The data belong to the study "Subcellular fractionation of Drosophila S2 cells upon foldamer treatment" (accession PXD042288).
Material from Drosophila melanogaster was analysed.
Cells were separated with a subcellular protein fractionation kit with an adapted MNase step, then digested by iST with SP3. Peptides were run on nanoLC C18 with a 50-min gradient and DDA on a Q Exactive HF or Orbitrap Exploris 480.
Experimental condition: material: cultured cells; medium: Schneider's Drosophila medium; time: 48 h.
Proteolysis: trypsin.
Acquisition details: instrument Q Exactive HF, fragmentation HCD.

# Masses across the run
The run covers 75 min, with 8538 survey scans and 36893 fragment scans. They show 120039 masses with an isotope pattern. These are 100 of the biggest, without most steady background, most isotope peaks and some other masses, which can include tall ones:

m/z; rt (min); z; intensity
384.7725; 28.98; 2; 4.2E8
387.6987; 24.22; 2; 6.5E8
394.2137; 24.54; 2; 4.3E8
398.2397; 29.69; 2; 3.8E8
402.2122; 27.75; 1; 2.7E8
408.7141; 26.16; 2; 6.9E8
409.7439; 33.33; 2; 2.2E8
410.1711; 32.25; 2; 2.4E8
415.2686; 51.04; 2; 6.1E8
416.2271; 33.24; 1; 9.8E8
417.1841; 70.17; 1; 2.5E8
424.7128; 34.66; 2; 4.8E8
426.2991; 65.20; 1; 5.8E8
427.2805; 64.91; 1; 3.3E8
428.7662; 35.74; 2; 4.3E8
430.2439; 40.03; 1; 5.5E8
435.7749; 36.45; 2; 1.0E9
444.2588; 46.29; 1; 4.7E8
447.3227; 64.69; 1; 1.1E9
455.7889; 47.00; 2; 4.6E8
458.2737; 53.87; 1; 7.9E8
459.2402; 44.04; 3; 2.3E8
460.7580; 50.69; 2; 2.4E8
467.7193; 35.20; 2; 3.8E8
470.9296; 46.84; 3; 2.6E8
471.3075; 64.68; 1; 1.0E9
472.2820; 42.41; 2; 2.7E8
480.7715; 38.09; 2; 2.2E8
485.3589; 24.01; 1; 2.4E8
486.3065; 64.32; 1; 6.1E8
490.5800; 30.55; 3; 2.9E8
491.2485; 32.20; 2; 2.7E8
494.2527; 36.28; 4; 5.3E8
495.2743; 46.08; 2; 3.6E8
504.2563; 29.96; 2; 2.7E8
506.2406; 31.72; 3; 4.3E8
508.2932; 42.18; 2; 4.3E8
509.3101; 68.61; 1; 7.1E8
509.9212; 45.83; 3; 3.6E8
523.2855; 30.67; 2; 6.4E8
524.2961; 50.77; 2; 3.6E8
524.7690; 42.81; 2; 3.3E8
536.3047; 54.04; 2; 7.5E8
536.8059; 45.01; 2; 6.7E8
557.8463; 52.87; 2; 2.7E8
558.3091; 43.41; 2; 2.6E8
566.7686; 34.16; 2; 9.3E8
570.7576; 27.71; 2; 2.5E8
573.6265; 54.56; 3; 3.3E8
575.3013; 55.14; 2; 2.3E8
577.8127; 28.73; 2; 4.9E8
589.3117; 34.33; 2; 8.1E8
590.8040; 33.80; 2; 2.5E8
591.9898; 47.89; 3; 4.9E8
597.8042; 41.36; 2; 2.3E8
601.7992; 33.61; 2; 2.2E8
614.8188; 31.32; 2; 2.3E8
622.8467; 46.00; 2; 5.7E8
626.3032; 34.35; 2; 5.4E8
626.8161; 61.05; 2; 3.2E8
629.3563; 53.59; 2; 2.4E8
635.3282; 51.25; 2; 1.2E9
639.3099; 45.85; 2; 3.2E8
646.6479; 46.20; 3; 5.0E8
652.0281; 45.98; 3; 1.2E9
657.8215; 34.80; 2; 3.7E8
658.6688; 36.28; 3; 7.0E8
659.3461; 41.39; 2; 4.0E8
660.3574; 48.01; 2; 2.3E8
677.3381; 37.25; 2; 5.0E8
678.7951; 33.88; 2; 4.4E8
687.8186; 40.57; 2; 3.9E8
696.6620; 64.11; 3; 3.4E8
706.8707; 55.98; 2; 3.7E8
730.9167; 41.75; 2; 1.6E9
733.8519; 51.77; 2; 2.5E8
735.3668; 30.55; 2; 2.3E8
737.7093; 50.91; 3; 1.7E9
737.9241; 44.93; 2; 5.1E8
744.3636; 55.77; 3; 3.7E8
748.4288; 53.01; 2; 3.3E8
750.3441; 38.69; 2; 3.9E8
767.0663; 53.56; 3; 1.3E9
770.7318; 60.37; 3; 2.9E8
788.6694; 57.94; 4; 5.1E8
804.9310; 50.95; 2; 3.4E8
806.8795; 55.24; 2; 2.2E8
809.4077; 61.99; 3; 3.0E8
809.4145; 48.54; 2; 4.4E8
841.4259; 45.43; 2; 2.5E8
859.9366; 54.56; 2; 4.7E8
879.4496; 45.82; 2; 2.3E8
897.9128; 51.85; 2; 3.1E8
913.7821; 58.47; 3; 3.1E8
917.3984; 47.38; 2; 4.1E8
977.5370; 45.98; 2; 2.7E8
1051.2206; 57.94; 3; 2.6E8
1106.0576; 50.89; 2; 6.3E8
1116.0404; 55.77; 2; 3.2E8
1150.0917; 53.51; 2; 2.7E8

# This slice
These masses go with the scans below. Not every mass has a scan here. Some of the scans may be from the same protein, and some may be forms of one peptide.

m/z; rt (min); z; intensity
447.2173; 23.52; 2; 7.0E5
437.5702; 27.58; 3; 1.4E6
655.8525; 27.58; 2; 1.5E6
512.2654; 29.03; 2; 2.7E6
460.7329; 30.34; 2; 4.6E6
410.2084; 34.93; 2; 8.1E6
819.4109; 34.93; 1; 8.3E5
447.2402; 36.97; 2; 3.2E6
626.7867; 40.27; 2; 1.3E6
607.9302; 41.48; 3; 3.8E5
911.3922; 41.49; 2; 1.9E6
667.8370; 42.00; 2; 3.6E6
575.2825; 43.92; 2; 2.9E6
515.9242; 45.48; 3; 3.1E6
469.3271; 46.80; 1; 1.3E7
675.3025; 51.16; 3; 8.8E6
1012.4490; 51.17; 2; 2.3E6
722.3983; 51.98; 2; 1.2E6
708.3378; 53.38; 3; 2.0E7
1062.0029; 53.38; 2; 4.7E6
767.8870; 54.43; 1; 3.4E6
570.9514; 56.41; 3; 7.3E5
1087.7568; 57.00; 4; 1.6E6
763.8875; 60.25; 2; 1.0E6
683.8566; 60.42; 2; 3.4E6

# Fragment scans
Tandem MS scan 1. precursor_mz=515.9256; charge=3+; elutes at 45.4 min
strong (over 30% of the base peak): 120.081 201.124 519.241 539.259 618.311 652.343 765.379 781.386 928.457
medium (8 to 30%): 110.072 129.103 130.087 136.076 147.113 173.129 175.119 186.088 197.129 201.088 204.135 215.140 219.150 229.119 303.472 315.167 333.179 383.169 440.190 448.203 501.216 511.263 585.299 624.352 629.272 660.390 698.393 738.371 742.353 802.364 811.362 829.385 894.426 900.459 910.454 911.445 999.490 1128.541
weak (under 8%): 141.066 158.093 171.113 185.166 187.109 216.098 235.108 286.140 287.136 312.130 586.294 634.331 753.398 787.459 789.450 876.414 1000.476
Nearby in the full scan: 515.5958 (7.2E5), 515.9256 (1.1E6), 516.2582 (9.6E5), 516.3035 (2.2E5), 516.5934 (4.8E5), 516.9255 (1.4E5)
Peak annotations:
147.113 y1
204.135 y2
333.179 y3
448.203 y4
519.241 y5
618.311 y6
765.379 y7
894.426 y8
312.130 b3
383.169 b4
440.190 b5
539.259 b6
652.343 b7
781.386 b8
928.457 b9
129.103 y1-18
130.087 y1-17
187.109 y2-17
315.167 y3-18
876.414 y8-18
634.331 b7-18
910.454 b9-18
511.263 a6
624.352 a7
900.459 a9
171.113 int(VA)
286.140 int(VAD)
110.072 immonium H
120.081 immonium F
Top hit: SSHAGVLEFVADEGK [99%]
Source protein: Ubiquitin fusion degradation protein 1 homolog (Ufd1, Q9VTF9)

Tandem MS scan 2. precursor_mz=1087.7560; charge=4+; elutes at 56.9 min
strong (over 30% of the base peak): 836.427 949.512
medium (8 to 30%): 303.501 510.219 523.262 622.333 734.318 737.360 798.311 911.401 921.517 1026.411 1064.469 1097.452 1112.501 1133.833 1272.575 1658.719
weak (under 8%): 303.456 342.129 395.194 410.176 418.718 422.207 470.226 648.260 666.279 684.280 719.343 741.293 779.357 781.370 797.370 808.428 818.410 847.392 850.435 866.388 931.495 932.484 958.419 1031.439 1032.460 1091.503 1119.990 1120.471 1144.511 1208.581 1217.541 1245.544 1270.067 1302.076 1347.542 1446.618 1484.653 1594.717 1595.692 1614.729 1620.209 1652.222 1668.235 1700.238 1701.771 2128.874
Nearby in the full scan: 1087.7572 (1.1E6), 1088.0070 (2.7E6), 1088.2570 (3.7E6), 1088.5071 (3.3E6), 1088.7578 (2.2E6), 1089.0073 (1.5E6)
Peak annotations:
684.280 y5
741.293 y6
798.311 y7
911.401 y8
1026.411 y9
1097.452 y10
1347.542 y12
1446.618 y13
1658.719 y15
958.419 y17^2
1064.469 y19^2
1302.076 y23^2
1700.238 y31^2
1133.833 y31^3
410.176 b4
523.262 b5
622.333 b6
737.360 b7
836.427 b8
418.718 b8^2
949.512 b9
1119.990 y20-17^2
1270.067 y23-64^2
719.343 b7-18
818.410 b8-18
931.495 b9-18
932.484 b9-17
1208.581 b23-17^2
1272.575 b24-18^2
808.428 a8
921.517 a9
342.129 int(PDE)
395.194 int(PPEA)
470.226 int(PDEK)
510.219 int(PPEAD)
Top hit: HSNALVDVLPPEADSSISM[+15.9949]LQPDEKPDVSYADIGGMDM[+31.9898]QK [20%]; or HSNALVDVLPPEADSSISM[+15.9949]LQPDEKPDVSYADIGGM[+31.9898]DMQK [15%]
Localization is not certain.
Source protein: 26S proteasome regulatory subunit 6B (CG16916, E1UIA5), if the peptide is right

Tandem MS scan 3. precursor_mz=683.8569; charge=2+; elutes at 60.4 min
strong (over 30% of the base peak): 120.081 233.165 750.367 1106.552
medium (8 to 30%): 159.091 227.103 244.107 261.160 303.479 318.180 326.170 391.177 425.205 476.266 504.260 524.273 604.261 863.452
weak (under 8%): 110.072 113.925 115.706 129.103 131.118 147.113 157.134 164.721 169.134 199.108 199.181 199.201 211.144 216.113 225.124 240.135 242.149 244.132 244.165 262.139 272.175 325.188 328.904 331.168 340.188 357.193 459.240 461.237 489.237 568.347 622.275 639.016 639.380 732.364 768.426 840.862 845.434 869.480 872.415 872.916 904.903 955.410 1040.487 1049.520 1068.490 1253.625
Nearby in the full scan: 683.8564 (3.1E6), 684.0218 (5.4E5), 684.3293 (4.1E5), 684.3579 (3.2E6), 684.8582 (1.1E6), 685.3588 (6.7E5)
Peak annotations:
147.113 y1
262.139 y2
425.205 y3
524.273 y4
750.367 y6
863.452 y7
1106.552 y9
1253.625 y10
261.160 b2
318.180 b3
504.260 b4
129.103 y1-18
244.132 y2-18
732.364 y6-18
845.434 y7-18
233.165 a2
476.266 a4
199.108 int(PE-28)
211.144 int(IP)
216.113 int(GW-28)
227.103 int(PE)
244.107 int(GW)
326.170 int(PEV)
340.188 int(IPE)
357.193 int(GWI)
391.177 int(FGW)
489.237 int(PEVY)
604.261 int(PEVYD)
120.081 immonium F
159.091 immonium W
Top hit: IFGWIPEVYDK [99%]
Source protein: Sodium/potassium-transporting ATPase subunit beta-1 (nrv1, Q24046)

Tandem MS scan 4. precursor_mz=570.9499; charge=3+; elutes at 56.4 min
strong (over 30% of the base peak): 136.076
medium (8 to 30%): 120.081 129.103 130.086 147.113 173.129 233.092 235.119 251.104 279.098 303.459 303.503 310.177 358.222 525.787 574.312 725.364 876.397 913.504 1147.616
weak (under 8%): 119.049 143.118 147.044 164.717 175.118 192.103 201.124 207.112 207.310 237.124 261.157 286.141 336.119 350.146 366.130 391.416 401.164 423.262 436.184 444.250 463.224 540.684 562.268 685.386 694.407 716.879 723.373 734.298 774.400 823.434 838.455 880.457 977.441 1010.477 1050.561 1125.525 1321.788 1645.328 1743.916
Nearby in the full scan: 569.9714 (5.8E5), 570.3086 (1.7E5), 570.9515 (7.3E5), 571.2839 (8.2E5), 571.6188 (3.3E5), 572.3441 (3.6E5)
Peak annotations:
147.113 y1
310.177 y2
423.262 y3
913.504 y7
1050.561 y8
525.787 y8^2
1147.616 y9
574.312 y9^2
716.879 y12^2
774.400 y13^2
279.098 b2
336.119 b3
129.103 y1-18
130.086 y1-17
251.104 a2
235.119 int(PH)
286.141 int(DGL)
350.146 int(DPH)
401.164 int(DGLD)
725.364 int(PHDLYV)
136.076 immonium Y
Top hit: YDGLDPHDLYVLYK [99%]
Source protein: a variant or close relative of 26S proteasome regulatory subunit 6B (CG16916, E1UIA5)

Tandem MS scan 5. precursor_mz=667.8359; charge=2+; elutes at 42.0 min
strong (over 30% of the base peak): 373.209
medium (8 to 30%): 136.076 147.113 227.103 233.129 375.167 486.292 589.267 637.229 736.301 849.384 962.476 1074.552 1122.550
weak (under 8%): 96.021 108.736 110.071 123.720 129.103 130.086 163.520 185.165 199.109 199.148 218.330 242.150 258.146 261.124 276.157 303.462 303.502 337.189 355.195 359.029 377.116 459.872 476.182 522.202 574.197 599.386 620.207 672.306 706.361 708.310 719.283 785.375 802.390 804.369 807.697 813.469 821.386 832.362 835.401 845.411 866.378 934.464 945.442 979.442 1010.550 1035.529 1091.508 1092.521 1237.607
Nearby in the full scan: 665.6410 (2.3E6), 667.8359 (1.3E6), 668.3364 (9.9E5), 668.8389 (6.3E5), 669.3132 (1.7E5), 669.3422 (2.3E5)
Peak annotations:
147.113 y1
276.157 y2
373.209 y3
486.292 y4
813.469 y7
1074.552 y9
1237.607 y10
261.124 b2
375.167 b3
522.202 b4
637.229 b5
736.301 b6
849.384 b7
962.476 b8
129.103 y1-18
130.086 y1-17
258.146 y2-18
355.195 y3-18
1010.550 y9-64
620.207 b5-17
832.362 b7-17
945.442 b8-17
233.129 a2
821.386 a7
199.109 int(PE-28)
227.103 int(PE)
377.116 int(NM[+15.9949]D)
476.182 int(NM[+15.9949]DV)
136.076 immonium Y
Top hit: PYNM[+15.9949]DVLIPEK [99%]
Source protein: 26S proteasome regulatory subunit 6B (CG16916, E1UIA5)

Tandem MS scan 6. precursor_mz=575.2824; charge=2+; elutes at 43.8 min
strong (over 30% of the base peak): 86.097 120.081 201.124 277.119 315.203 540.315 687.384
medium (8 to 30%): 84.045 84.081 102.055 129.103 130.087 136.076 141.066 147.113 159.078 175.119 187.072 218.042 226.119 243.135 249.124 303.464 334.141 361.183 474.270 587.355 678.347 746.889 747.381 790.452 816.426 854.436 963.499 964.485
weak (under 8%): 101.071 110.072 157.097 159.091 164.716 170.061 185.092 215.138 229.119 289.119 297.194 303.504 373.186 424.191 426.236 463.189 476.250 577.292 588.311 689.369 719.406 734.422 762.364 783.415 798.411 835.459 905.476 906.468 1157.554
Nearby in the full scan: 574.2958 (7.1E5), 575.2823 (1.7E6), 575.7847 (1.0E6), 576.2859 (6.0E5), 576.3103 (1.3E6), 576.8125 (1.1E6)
Peak annotations:
147.113 y1
315.203 y3
540.315 y5
687.384 y6
816.426 y7
963.499 y8
187.072 b2
334.141 b3
129.103 y1-18
130.087 y1-17
201.124 y2-17
297.194 y3-18
426.236 y4-17
798.411 y7-18
159.078 a2
226.119 int(PQ)
249.124 int(EF-28)
277.119 int(EF)
373.186 int(FPQ)
84.045 immonium E-18
84.081 immonium K-17
101.071 immonium Q
102.055 immonium E
120.081 immonium F
Top hit: GEFEFPQPAK [99%]
Source protein: Sodium/potassium-transporting ATPase subunit beta-1 (nrv1, Q24046)

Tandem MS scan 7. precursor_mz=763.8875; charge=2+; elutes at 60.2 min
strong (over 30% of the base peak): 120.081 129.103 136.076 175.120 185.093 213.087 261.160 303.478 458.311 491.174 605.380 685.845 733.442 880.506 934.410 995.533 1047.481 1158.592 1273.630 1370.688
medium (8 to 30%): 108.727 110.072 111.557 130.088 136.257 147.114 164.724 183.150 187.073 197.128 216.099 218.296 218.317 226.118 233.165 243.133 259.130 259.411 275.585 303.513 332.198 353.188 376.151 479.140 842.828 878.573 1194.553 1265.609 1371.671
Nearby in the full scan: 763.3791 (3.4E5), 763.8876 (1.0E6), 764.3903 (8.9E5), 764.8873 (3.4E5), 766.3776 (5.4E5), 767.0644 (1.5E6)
Peak annotations:
175.120 y1
458.311 y4
605.380 y5
733.442 y6
880.506 y7
995.533 y8
1158.592 y9
1273.630 y10
1370.688 y11
685.845 y11^2
129.103 a2
185.093 int(PD-28)
197.128 int(VP)
213.087 int(PD)
376.151 int(PDY)
120.081 immonium F
136.076 immonium Y
Top hit: GVPDYDFQFGLIR [99%]
Source protein: Ubiquitin fusion degradation protein 1 homolog (Ufd1, Q9VTF9)

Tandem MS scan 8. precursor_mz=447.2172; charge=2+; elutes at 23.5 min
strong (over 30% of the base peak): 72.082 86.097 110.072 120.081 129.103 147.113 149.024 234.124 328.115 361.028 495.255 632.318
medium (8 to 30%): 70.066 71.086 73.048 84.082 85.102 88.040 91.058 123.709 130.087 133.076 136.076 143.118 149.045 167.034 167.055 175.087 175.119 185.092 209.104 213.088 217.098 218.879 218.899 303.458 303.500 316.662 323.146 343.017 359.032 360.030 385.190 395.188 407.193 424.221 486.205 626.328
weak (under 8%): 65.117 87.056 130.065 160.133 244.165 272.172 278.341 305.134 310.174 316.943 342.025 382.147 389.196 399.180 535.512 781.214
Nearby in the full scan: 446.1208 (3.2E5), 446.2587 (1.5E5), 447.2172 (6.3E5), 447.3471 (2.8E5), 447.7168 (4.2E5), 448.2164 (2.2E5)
Peak annotations:
147.113 y1
310.174 y2
424.221 y3
495.255 y4
632.318 y5
316.662 y5^2
399.180 b3
129.103 y1-18
130.087 y1-17
407.193 y3-17
382.147 b3-17
87.056 a1
234.124 a2
323.146 int(HAN)
84.082 immonium K-17
110.072 immonium H
120.081 immonium F
136.076 immonium Y
Top hit: NFHANYK [99%]
Source protein: Ubiquitin fusion degradation protein 1 homolog (Ufd1, Q9VTF9)

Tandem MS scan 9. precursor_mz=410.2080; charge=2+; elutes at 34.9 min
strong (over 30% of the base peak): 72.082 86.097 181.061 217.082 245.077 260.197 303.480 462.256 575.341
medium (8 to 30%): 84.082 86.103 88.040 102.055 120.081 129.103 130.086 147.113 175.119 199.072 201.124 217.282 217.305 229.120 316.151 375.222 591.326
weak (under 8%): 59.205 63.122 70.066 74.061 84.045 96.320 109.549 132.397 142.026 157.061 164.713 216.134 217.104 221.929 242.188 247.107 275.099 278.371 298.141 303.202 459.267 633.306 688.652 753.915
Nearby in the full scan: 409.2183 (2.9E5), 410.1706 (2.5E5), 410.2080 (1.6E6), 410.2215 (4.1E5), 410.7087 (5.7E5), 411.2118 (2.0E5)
Peak annotations:
147.113 y1
260.197 y2
375.222 y3
462.256 y4
575.341 y5
245.077 b2
129.103 y1-18
130.086 y1-17
242.188 y2-18
88.040 a1
217.082 a2
201.124 int(LS)
229.120 int(DL)
298.141 int(LSD-18)
316.151 int(LSD)
84.045 immonium E-18
84.082 immonium K-17
86.097 immonium L/I
102.055 immonium E
Top hit: DELSDLK [99%]
Source protein: 26S proteasome regulatory subunit 6B (CG16916, E1UIA5)

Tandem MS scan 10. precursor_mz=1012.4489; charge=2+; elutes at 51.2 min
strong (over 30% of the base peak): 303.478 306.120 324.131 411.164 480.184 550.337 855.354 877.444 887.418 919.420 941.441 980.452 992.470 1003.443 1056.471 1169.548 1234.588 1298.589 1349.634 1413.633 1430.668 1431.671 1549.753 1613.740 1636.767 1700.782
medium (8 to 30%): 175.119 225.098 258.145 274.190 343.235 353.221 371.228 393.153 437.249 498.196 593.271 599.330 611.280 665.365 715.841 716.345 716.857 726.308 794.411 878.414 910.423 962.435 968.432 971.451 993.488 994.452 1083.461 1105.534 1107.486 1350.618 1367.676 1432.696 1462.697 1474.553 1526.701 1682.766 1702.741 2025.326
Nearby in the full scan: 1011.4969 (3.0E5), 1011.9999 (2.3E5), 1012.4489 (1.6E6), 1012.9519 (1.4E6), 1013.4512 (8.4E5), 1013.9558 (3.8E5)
Peak annotations:
175.119 y1
274.190 y2
437.249 y3
550.337 y4
665.365 y5
794.411 y6
941.441 y7
1056.471 y8
1169.548 y9
1298.589 y10
1413.633 y11
1526.701 y12
1613.740 y13
1700.782 y14
919.420 y15^2
324.131 b3
411.164 b4
498.196 b5
611.280 b6
726.308 b7
855.354 b8
968.432 b9
1083.461 b10
1474.553 b13
877.444 y7-64
992.470 y8-64
1349.634 y11-64
1636.767 y14-64
1682.766 y14-18
887.418 y15-64^2
910.423 y15-18^2
306.120 b3-18
393.153 b4-18
480.184 b5-18
593.271 b6-18
980.452 precursor-64^2
1003.443 precursor-18^2
225.098 int(HS)
Top hit: DAHSSLDELDM[+15.9949]EDLYVR [99%]
Source protein: 26S proteasome regulatory subunit 6B (CG16916, E1UIA5)

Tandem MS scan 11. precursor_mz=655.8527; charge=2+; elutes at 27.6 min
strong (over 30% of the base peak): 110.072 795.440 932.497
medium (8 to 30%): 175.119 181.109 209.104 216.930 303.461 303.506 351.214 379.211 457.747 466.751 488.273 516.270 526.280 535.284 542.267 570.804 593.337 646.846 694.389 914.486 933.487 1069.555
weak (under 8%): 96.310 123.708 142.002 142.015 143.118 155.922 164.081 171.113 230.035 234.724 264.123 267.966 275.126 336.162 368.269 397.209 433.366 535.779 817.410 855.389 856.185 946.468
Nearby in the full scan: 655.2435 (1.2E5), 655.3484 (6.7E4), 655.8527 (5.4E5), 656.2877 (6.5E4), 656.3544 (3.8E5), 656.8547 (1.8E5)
Peak annotations:
175.119 y1
593.337 y5
694.389 y6
795.440 y7
932.497 y8
466.751 y8^2
1069.555 y9
535.284 y9^2
570.804 y10^2
171.113 b2
379.211 b4
516.270 b5
914.486 y8-18
457.747 y8-18^2
526.280 y9-18^2
143.118 a2
351.214 a4
488.273 a5
646.846 precursor-18^2
181.109 int(AH-28)
209.104 int(AH)
275.126 int(HH)
110.072 immonium H
Top hit: AVAHHTTASFIR [99%]
Source protein: 26S proteasome regulatory subunit 6B (CG16916, E1UIA5)

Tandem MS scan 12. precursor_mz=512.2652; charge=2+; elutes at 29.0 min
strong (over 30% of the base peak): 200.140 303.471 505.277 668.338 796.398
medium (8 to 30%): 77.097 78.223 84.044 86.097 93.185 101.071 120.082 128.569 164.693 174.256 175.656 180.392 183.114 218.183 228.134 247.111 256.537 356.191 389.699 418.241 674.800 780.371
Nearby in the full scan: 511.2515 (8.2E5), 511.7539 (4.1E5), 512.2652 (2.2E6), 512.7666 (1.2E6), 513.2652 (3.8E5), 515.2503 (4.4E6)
Peak annotations:
418.241 y4
505.277 y5
668.338 y6
796.398 y7
228.134 b2
356.191 b3
389.699 y7-18^2
200.140 a2
84.044 immonium Q-17
86.097 immonium L/I
101.071 immonium Q
Top hit: NIQYSGSVR [99%]
Source protein: Sodium/potassium-transporting ATPase subunit beta-1 (nrv1, Q24046)

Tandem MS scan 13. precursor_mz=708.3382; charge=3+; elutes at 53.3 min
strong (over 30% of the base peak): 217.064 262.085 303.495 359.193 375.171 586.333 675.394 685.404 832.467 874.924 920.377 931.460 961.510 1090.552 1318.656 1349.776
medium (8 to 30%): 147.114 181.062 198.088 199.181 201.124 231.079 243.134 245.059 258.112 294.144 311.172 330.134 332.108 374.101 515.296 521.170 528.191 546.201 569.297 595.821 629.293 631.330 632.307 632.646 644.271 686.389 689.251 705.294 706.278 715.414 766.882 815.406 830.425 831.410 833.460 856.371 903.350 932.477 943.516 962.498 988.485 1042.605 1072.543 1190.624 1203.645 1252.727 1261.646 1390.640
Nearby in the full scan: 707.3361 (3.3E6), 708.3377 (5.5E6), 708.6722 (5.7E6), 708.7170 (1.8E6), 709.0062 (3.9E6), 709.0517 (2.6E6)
Peak annotations:
147.114 y1
359.193 y3
515.296 y4
586.333 y5
685.404 y6
832.467 y7
961.510 y8
1090.552 y9
1203.645 y10
1318.656 y11
766.882 y13^2
831.410 y14^2
874.924 y15^2
931.460 y16^2
988.485 y17^2
262.085 b2
375.171 b3
706.278 b6
920.377 b8
569.297 y5-17
943.516 y8-18
1072.543 y9-18
198.088 b2-64
245.059 b2-17
311.172 b3-64
689.251 b6-17
856.371 b8-64
903.350 b8-17
201.124 int(LS)
243.134 int(LE)
332.108 int(SED)
Top hit: M[+15.9949]NLSEDVDLEEFVARPDK [99%]
Source protein: 26S proteasome regulatory subunit 6B (CG16916, E1UIA5)

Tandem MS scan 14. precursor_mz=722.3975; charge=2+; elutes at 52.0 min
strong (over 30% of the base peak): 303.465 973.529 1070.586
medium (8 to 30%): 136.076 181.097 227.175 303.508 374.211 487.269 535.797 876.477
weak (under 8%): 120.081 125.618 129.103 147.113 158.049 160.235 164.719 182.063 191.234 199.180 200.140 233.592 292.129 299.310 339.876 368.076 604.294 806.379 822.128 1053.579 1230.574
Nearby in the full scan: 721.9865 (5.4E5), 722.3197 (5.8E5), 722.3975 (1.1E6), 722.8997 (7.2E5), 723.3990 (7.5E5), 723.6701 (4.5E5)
Peak annotations:
876.477 y8
973.529 y9
487.269 y9^2
1070.586 y10
535.797 y10^2
227.175 b2
374.211 b3
199.180 a2
Top hit: IIM[+15.9949]PPSALDTLTR [80%]
Source protein: Ubiquitin fusion degradation protein 1 homolog (Ufd1, Q9VTF9), if the peptide is right

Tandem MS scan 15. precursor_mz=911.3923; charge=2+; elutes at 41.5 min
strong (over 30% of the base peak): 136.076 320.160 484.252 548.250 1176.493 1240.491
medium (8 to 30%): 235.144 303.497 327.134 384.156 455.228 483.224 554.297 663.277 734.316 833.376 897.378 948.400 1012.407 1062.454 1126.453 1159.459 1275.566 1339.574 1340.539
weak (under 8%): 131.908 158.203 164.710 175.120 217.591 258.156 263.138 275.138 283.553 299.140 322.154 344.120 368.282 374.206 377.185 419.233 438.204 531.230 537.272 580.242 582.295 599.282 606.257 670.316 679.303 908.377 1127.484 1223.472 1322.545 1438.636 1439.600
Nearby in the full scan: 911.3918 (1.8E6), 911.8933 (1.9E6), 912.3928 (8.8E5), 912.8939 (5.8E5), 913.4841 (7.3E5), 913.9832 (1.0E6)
Peak annotations:
175.120 y1
322.154 y2
548.250 y4
663.277 y5
734.316 y6
897.378 y7
1012.407 y8
1126.453 y9
1240.491 y10
320.160 b3
483.224 b4
582.295 b5
258.156 y2-64
484.252 y4-64
599.282 y5-64
670.316 y6-64
833.376 y7-64
1062.454 y9-64
1176.493 y10-64
1223.472 y10-17
1275.566 y11-64
679.303 b6-17
908.377 b8-17
455.228 a4
554.297 a5
235.144 int(YV-28)
263.138 int(YV)
299.140 int(YY-28)
327.134 int(YY)
344.120 int(NND)
377.185 int(YVN)
384.156 int(GYY)
136.076 immonium Y
Top hit: VGYYVNNDYADPEM[+15.9949]R [99%]
Source protein: Histone chaperone asf1 (asf1, Q9V464)

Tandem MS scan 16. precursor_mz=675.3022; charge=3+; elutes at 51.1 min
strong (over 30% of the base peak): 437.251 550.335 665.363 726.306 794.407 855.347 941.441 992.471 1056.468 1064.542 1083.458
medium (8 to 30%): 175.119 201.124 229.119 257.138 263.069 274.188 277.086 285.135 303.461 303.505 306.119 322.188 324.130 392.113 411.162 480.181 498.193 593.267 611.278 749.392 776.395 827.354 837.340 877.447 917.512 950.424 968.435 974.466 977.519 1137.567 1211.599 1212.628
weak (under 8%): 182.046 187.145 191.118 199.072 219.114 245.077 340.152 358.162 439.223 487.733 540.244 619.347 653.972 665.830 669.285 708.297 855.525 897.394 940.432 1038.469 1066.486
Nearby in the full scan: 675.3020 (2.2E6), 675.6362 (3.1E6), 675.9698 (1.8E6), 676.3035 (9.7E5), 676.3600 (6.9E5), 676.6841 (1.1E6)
The same neutral mass as scan 10, in a different charge state and at about the same time. Recurring here: scan 10's y1, y2, y3, y4, y5, y6, y7 and y8.
Peak annotations:
175.119 y1
274.188 y2
437.251 y3
550.335 y4
665.363 y5
794.407 y6
941.441 y7
1056.468 y8
324.130 b3
411.162 b4
498.193 b5
611.278 b6
726.306 b7
855.347 b8
968.435 b9
1083.458 b10
776.395 y6-18
877.447 y7-64
992.471 y8-64
306.119 b3-18
480.181 b5-18
593.267 b6-18
708.297 b7-18
837.340 b8-18
950.424 b9-18
827.354 a8
940.432 a9
653.972 precursor-64^3
201.124 int(SL)
229.119 int(LD)
245.077 int(DE)
263.069 int(DM[+15.9949])
277.086 int(M[+15.9949]E)
340.152 int(LDE-18)
358.162 int(LDE)
392.113 int(DM[+15.9949]E)
Top hit: DAHSSLDELDM[+15.9949]EDLYVR [99%]
Source protein: 26S proteasome regulatory subunit 6B (CG16916, E1UIA5)

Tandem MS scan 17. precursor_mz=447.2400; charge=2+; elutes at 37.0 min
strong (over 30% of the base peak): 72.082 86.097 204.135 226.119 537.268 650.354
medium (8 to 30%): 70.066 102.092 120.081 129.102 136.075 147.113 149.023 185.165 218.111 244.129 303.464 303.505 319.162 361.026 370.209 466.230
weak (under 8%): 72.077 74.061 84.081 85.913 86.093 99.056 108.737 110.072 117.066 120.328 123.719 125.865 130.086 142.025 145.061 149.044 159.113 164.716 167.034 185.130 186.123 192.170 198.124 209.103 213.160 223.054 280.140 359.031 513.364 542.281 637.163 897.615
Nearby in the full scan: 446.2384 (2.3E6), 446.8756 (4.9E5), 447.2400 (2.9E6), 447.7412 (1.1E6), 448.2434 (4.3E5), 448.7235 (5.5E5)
Peak annotations:
147.113 y1
204.135 y2
319.162 y3
466.230 y4
537.268 y5
650.354 y6
145.061 b2
244.129 b3
129.102 y1-18
130.086 y1-17
186.123 y2-18
226.119 b3-18
117.066 a2
185.130 int(IA)
185.165 int(VI-28)
213.160 int(VI)
72.082 immonium V
84.081 immonium K-17
86.097 immonium L/I
120.081 immonium F
Top hit: GSVIAFDGK [99%]
Source protein: Sodium/potassium-transporting ATPase subunit beta-1 (nrv1, Q24046)

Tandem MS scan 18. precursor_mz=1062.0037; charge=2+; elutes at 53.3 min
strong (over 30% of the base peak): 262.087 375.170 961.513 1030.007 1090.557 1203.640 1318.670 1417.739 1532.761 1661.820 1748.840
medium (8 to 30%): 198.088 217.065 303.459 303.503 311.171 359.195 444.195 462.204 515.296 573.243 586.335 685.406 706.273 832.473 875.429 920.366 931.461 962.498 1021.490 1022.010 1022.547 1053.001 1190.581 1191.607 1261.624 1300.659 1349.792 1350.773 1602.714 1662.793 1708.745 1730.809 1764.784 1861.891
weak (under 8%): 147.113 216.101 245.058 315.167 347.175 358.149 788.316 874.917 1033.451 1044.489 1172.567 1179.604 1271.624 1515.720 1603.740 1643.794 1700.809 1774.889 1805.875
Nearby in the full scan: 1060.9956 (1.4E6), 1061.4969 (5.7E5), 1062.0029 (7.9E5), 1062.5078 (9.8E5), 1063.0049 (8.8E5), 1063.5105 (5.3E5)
Same neutral mass as scan 13, in a different charge state and at about the same time. The peaks in common include that scan's y6, y7, y8, y9, y10, y11, y15^2 and y16^2.
Peak annotations:
147.113 y1
359.195 y3
515.296 y4
586.335 y5
685.406 y6
832.473 y7
961.513 y8
1090.557 y9
1203.640 y10
1318.670 y11
1417.739 y12
1532.761 y13
1661.820 y14
1748.840 y15
874.917 y15^2
931.461 y16^2
262.087 b2
375.170 b3
462.204 b4
706.273 b6
920.366 b8
1033.451 b9
1861.891 b16
1300.659 y11-18
1515.720 y13-17
1643.794 y14-18
1730.809 y15-18
198.088 b2-64
245.058 b2-17
311.171 b3-64
358.149 b3-17
444.195 b4-18
573.243 b5-18
788.316 b7-17
1700.809 b15-64
347.175 a3
1030.007 precursor-64^2
1053.001 precursor-18^2
315.167 int(NLS)
Top hit: M[+15.9949]NLSEDVDLEEFVARPDK [99%]
Source protein: 26S proteasome regulatory subunit 6B (CG16916, E1UIA5)

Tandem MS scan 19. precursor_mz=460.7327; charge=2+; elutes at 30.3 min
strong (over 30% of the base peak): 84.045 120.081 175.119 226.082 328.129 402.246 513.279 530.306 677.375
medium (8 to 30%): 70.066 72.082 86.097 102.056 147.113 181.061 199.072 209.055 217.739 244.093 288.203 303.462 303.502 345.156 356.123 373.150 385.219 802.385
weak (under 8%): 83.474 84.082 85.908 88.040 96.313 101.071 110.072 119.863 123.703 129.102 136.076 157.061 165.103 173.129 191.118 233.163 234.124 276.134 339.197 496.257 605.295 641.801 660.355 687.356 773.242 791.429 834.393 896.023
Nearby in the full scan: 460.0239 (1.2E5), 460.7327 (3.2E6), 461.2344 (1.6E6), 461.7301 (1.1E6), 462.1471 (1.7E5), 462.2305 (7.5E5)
Peak annotations:
175.119 y1
288.203 y2
402.246 y3
530.306 y4
677.375 y5
244.093 b2
385.219 y3-17
513.279 y4-17
226.082 b2-18
373.150 b3-18
102.056 a1
276.134 int(FQ)
84.045 immonium E-18
86.097 immonium L/I
101.071 immonium Q
120.081 immonium F
Top hit: ENFQNIR [99%]
Source protein: Sodium/potassium-transporting ATPase subunit beta-1 (nrv1, Q24046)

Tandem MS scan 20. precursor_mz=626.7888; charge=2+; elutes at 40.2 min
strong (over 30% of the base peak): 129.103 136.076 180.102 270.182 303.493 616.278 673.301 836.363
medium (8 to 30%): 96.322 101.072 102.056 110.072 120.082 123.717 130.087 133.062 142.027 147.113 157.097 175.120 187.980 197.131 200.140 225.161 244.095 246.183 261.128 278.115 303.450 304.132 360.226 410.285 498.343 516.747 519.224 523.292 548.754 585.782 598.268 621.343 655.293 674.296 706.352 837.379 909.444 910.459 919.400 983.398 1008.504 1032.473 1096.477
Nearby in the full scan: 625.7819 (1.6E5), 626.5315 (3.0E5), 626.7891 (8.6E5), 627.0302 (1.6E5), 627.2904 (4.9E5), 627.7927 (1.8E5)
Peak annotations:
147.113 y1
519.224 y5
616.278 y6
673.301 y7
836.363 y8
983.398 y9
1096.477 y10
157.097 b2
270.182 b3
130.087 y1-17
919.400 y9-64
129.103 a2
261.128 int(LM[+15.9949])
136.076 immonium Y
Top hit: GVLM[+15.9949]YGPPGC[+58.0055]GK [90%]
Source protein: 26S proteasome regulatory subunit 6B (CG16916, E1UIA5)

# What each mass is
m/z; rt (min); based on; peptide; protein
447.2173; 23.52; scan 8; NFHANYK; Ufd1
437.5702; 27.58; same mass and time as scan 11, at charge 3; AVAHHTTASFIR; 26S proteasome regulatory subunit 6B (E1UIA5)
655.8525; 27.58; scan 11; AVAHHTTASFIR; 26S proteasome regulatory subunit 6B (E1UIA5)
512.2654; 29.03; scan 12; NIQYSGSVR; nrv1
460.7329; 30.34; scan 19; ENFQNIR; nrv1
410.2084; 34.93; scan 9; DELSDLK; 26S proteasome regulatory subunit 6B (E1UIA5)
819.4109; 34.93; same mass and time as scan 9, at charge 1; DELSDLK; 26S proteasome regulatory subunit 6B (E1UIA5)
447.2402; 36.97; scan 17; GSVIAFDGK; nrv1
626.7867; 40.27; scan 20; GVLM[+15.9949]YGPPGC[+58.0055]GK; 26S proteasome regulatory subunit 6B (E1UIA5)
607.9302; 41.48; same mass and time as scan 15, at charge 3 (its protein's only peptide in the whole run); VGYYVNNDYADPEM[+15.9949]R; asf1 (rests on one peptide)
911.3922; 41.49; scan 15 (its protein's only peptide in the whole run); VGYYVNNDYADPEM[+15.9949]R; asf1 (rests on one peptide)
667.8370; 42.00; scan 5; PYNM[+15.9949]DVLIPEK; 26S proteasome regulatory subunit 6B (E1UIA5)
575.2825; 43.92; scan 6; GEFEFPQPAK; nrv1
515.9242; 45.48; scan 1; SSHAGVLEFVADEGK; Ufd1
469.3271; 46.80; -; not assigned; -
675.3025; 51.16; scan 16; DAHSSLDELDM[+15.9949]EDLYVR; 26S proteasome regulatory subunit 6B (E1UIA5)
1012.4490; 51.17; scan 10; DAHSSLDELDM[+15.9949]EDLYVR; 26S proteasome regulatory subunit 6B (E1UIA5)
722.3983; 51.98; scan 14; IIM[+15.9949]PPSALDTLTR (uncertain); Ufd1, if the peptide is right
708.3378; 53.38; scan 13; M[+15.9949]NLSEDVDLEEFVARPDK; 26S proteasome regulatory subunit 6B (E1UIA5)
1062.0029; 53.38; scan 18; M[+15.9949]NLSEDVDLEEFVARPDK; 26S proteasome regulatory subunit 6B (E1UIA5)
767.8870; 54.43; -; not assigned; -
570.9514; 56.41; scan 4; YDGLDPHDLYVLYK; a variant or close relative of 26S proteasome regulatory subunit 6B (E1UIA5)
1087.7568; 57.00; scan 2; HSNALVDVLPPEADSSISM[+15.9949]LQPDEKPDVSYADIGGMDM[+31.9898]QK (only a guess); 26S proteasome regulatory subunit 6B (E1UIA5), if the peptide is right
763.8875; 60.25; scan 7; GVPDYDFQFGLIR; Ufd1
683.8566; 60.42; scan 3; IFGWIPEVYDK; nrv1

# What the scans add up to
- Scans 1, 7 and 8: 3 peptides of Ubiquitin fusion degradation protein 1 homolog (Ufd1, Q9VTF9). These scans cover residues 16-22, 74-88 and 262-274 of its 316 residues. Scan 14 may belong here too.
- Scans 3, 6, 12, 17 and 19: 5 peptides of Sodium/potassium-transporting ATPase subunit beta-1 (nrv1, Q24046). These scans cover residues 11-20, 105-113, 187-197, 234-240 and 288-296 of its 309 residues.
- Scans 4, 5, 9, 10, 11, 13, 16, 18 and 20: 7 peptides of 26S proteasome regulatory subunit 6B (CG16916, E1UIA5) or of its close relatives. Scan 2 may belong here too.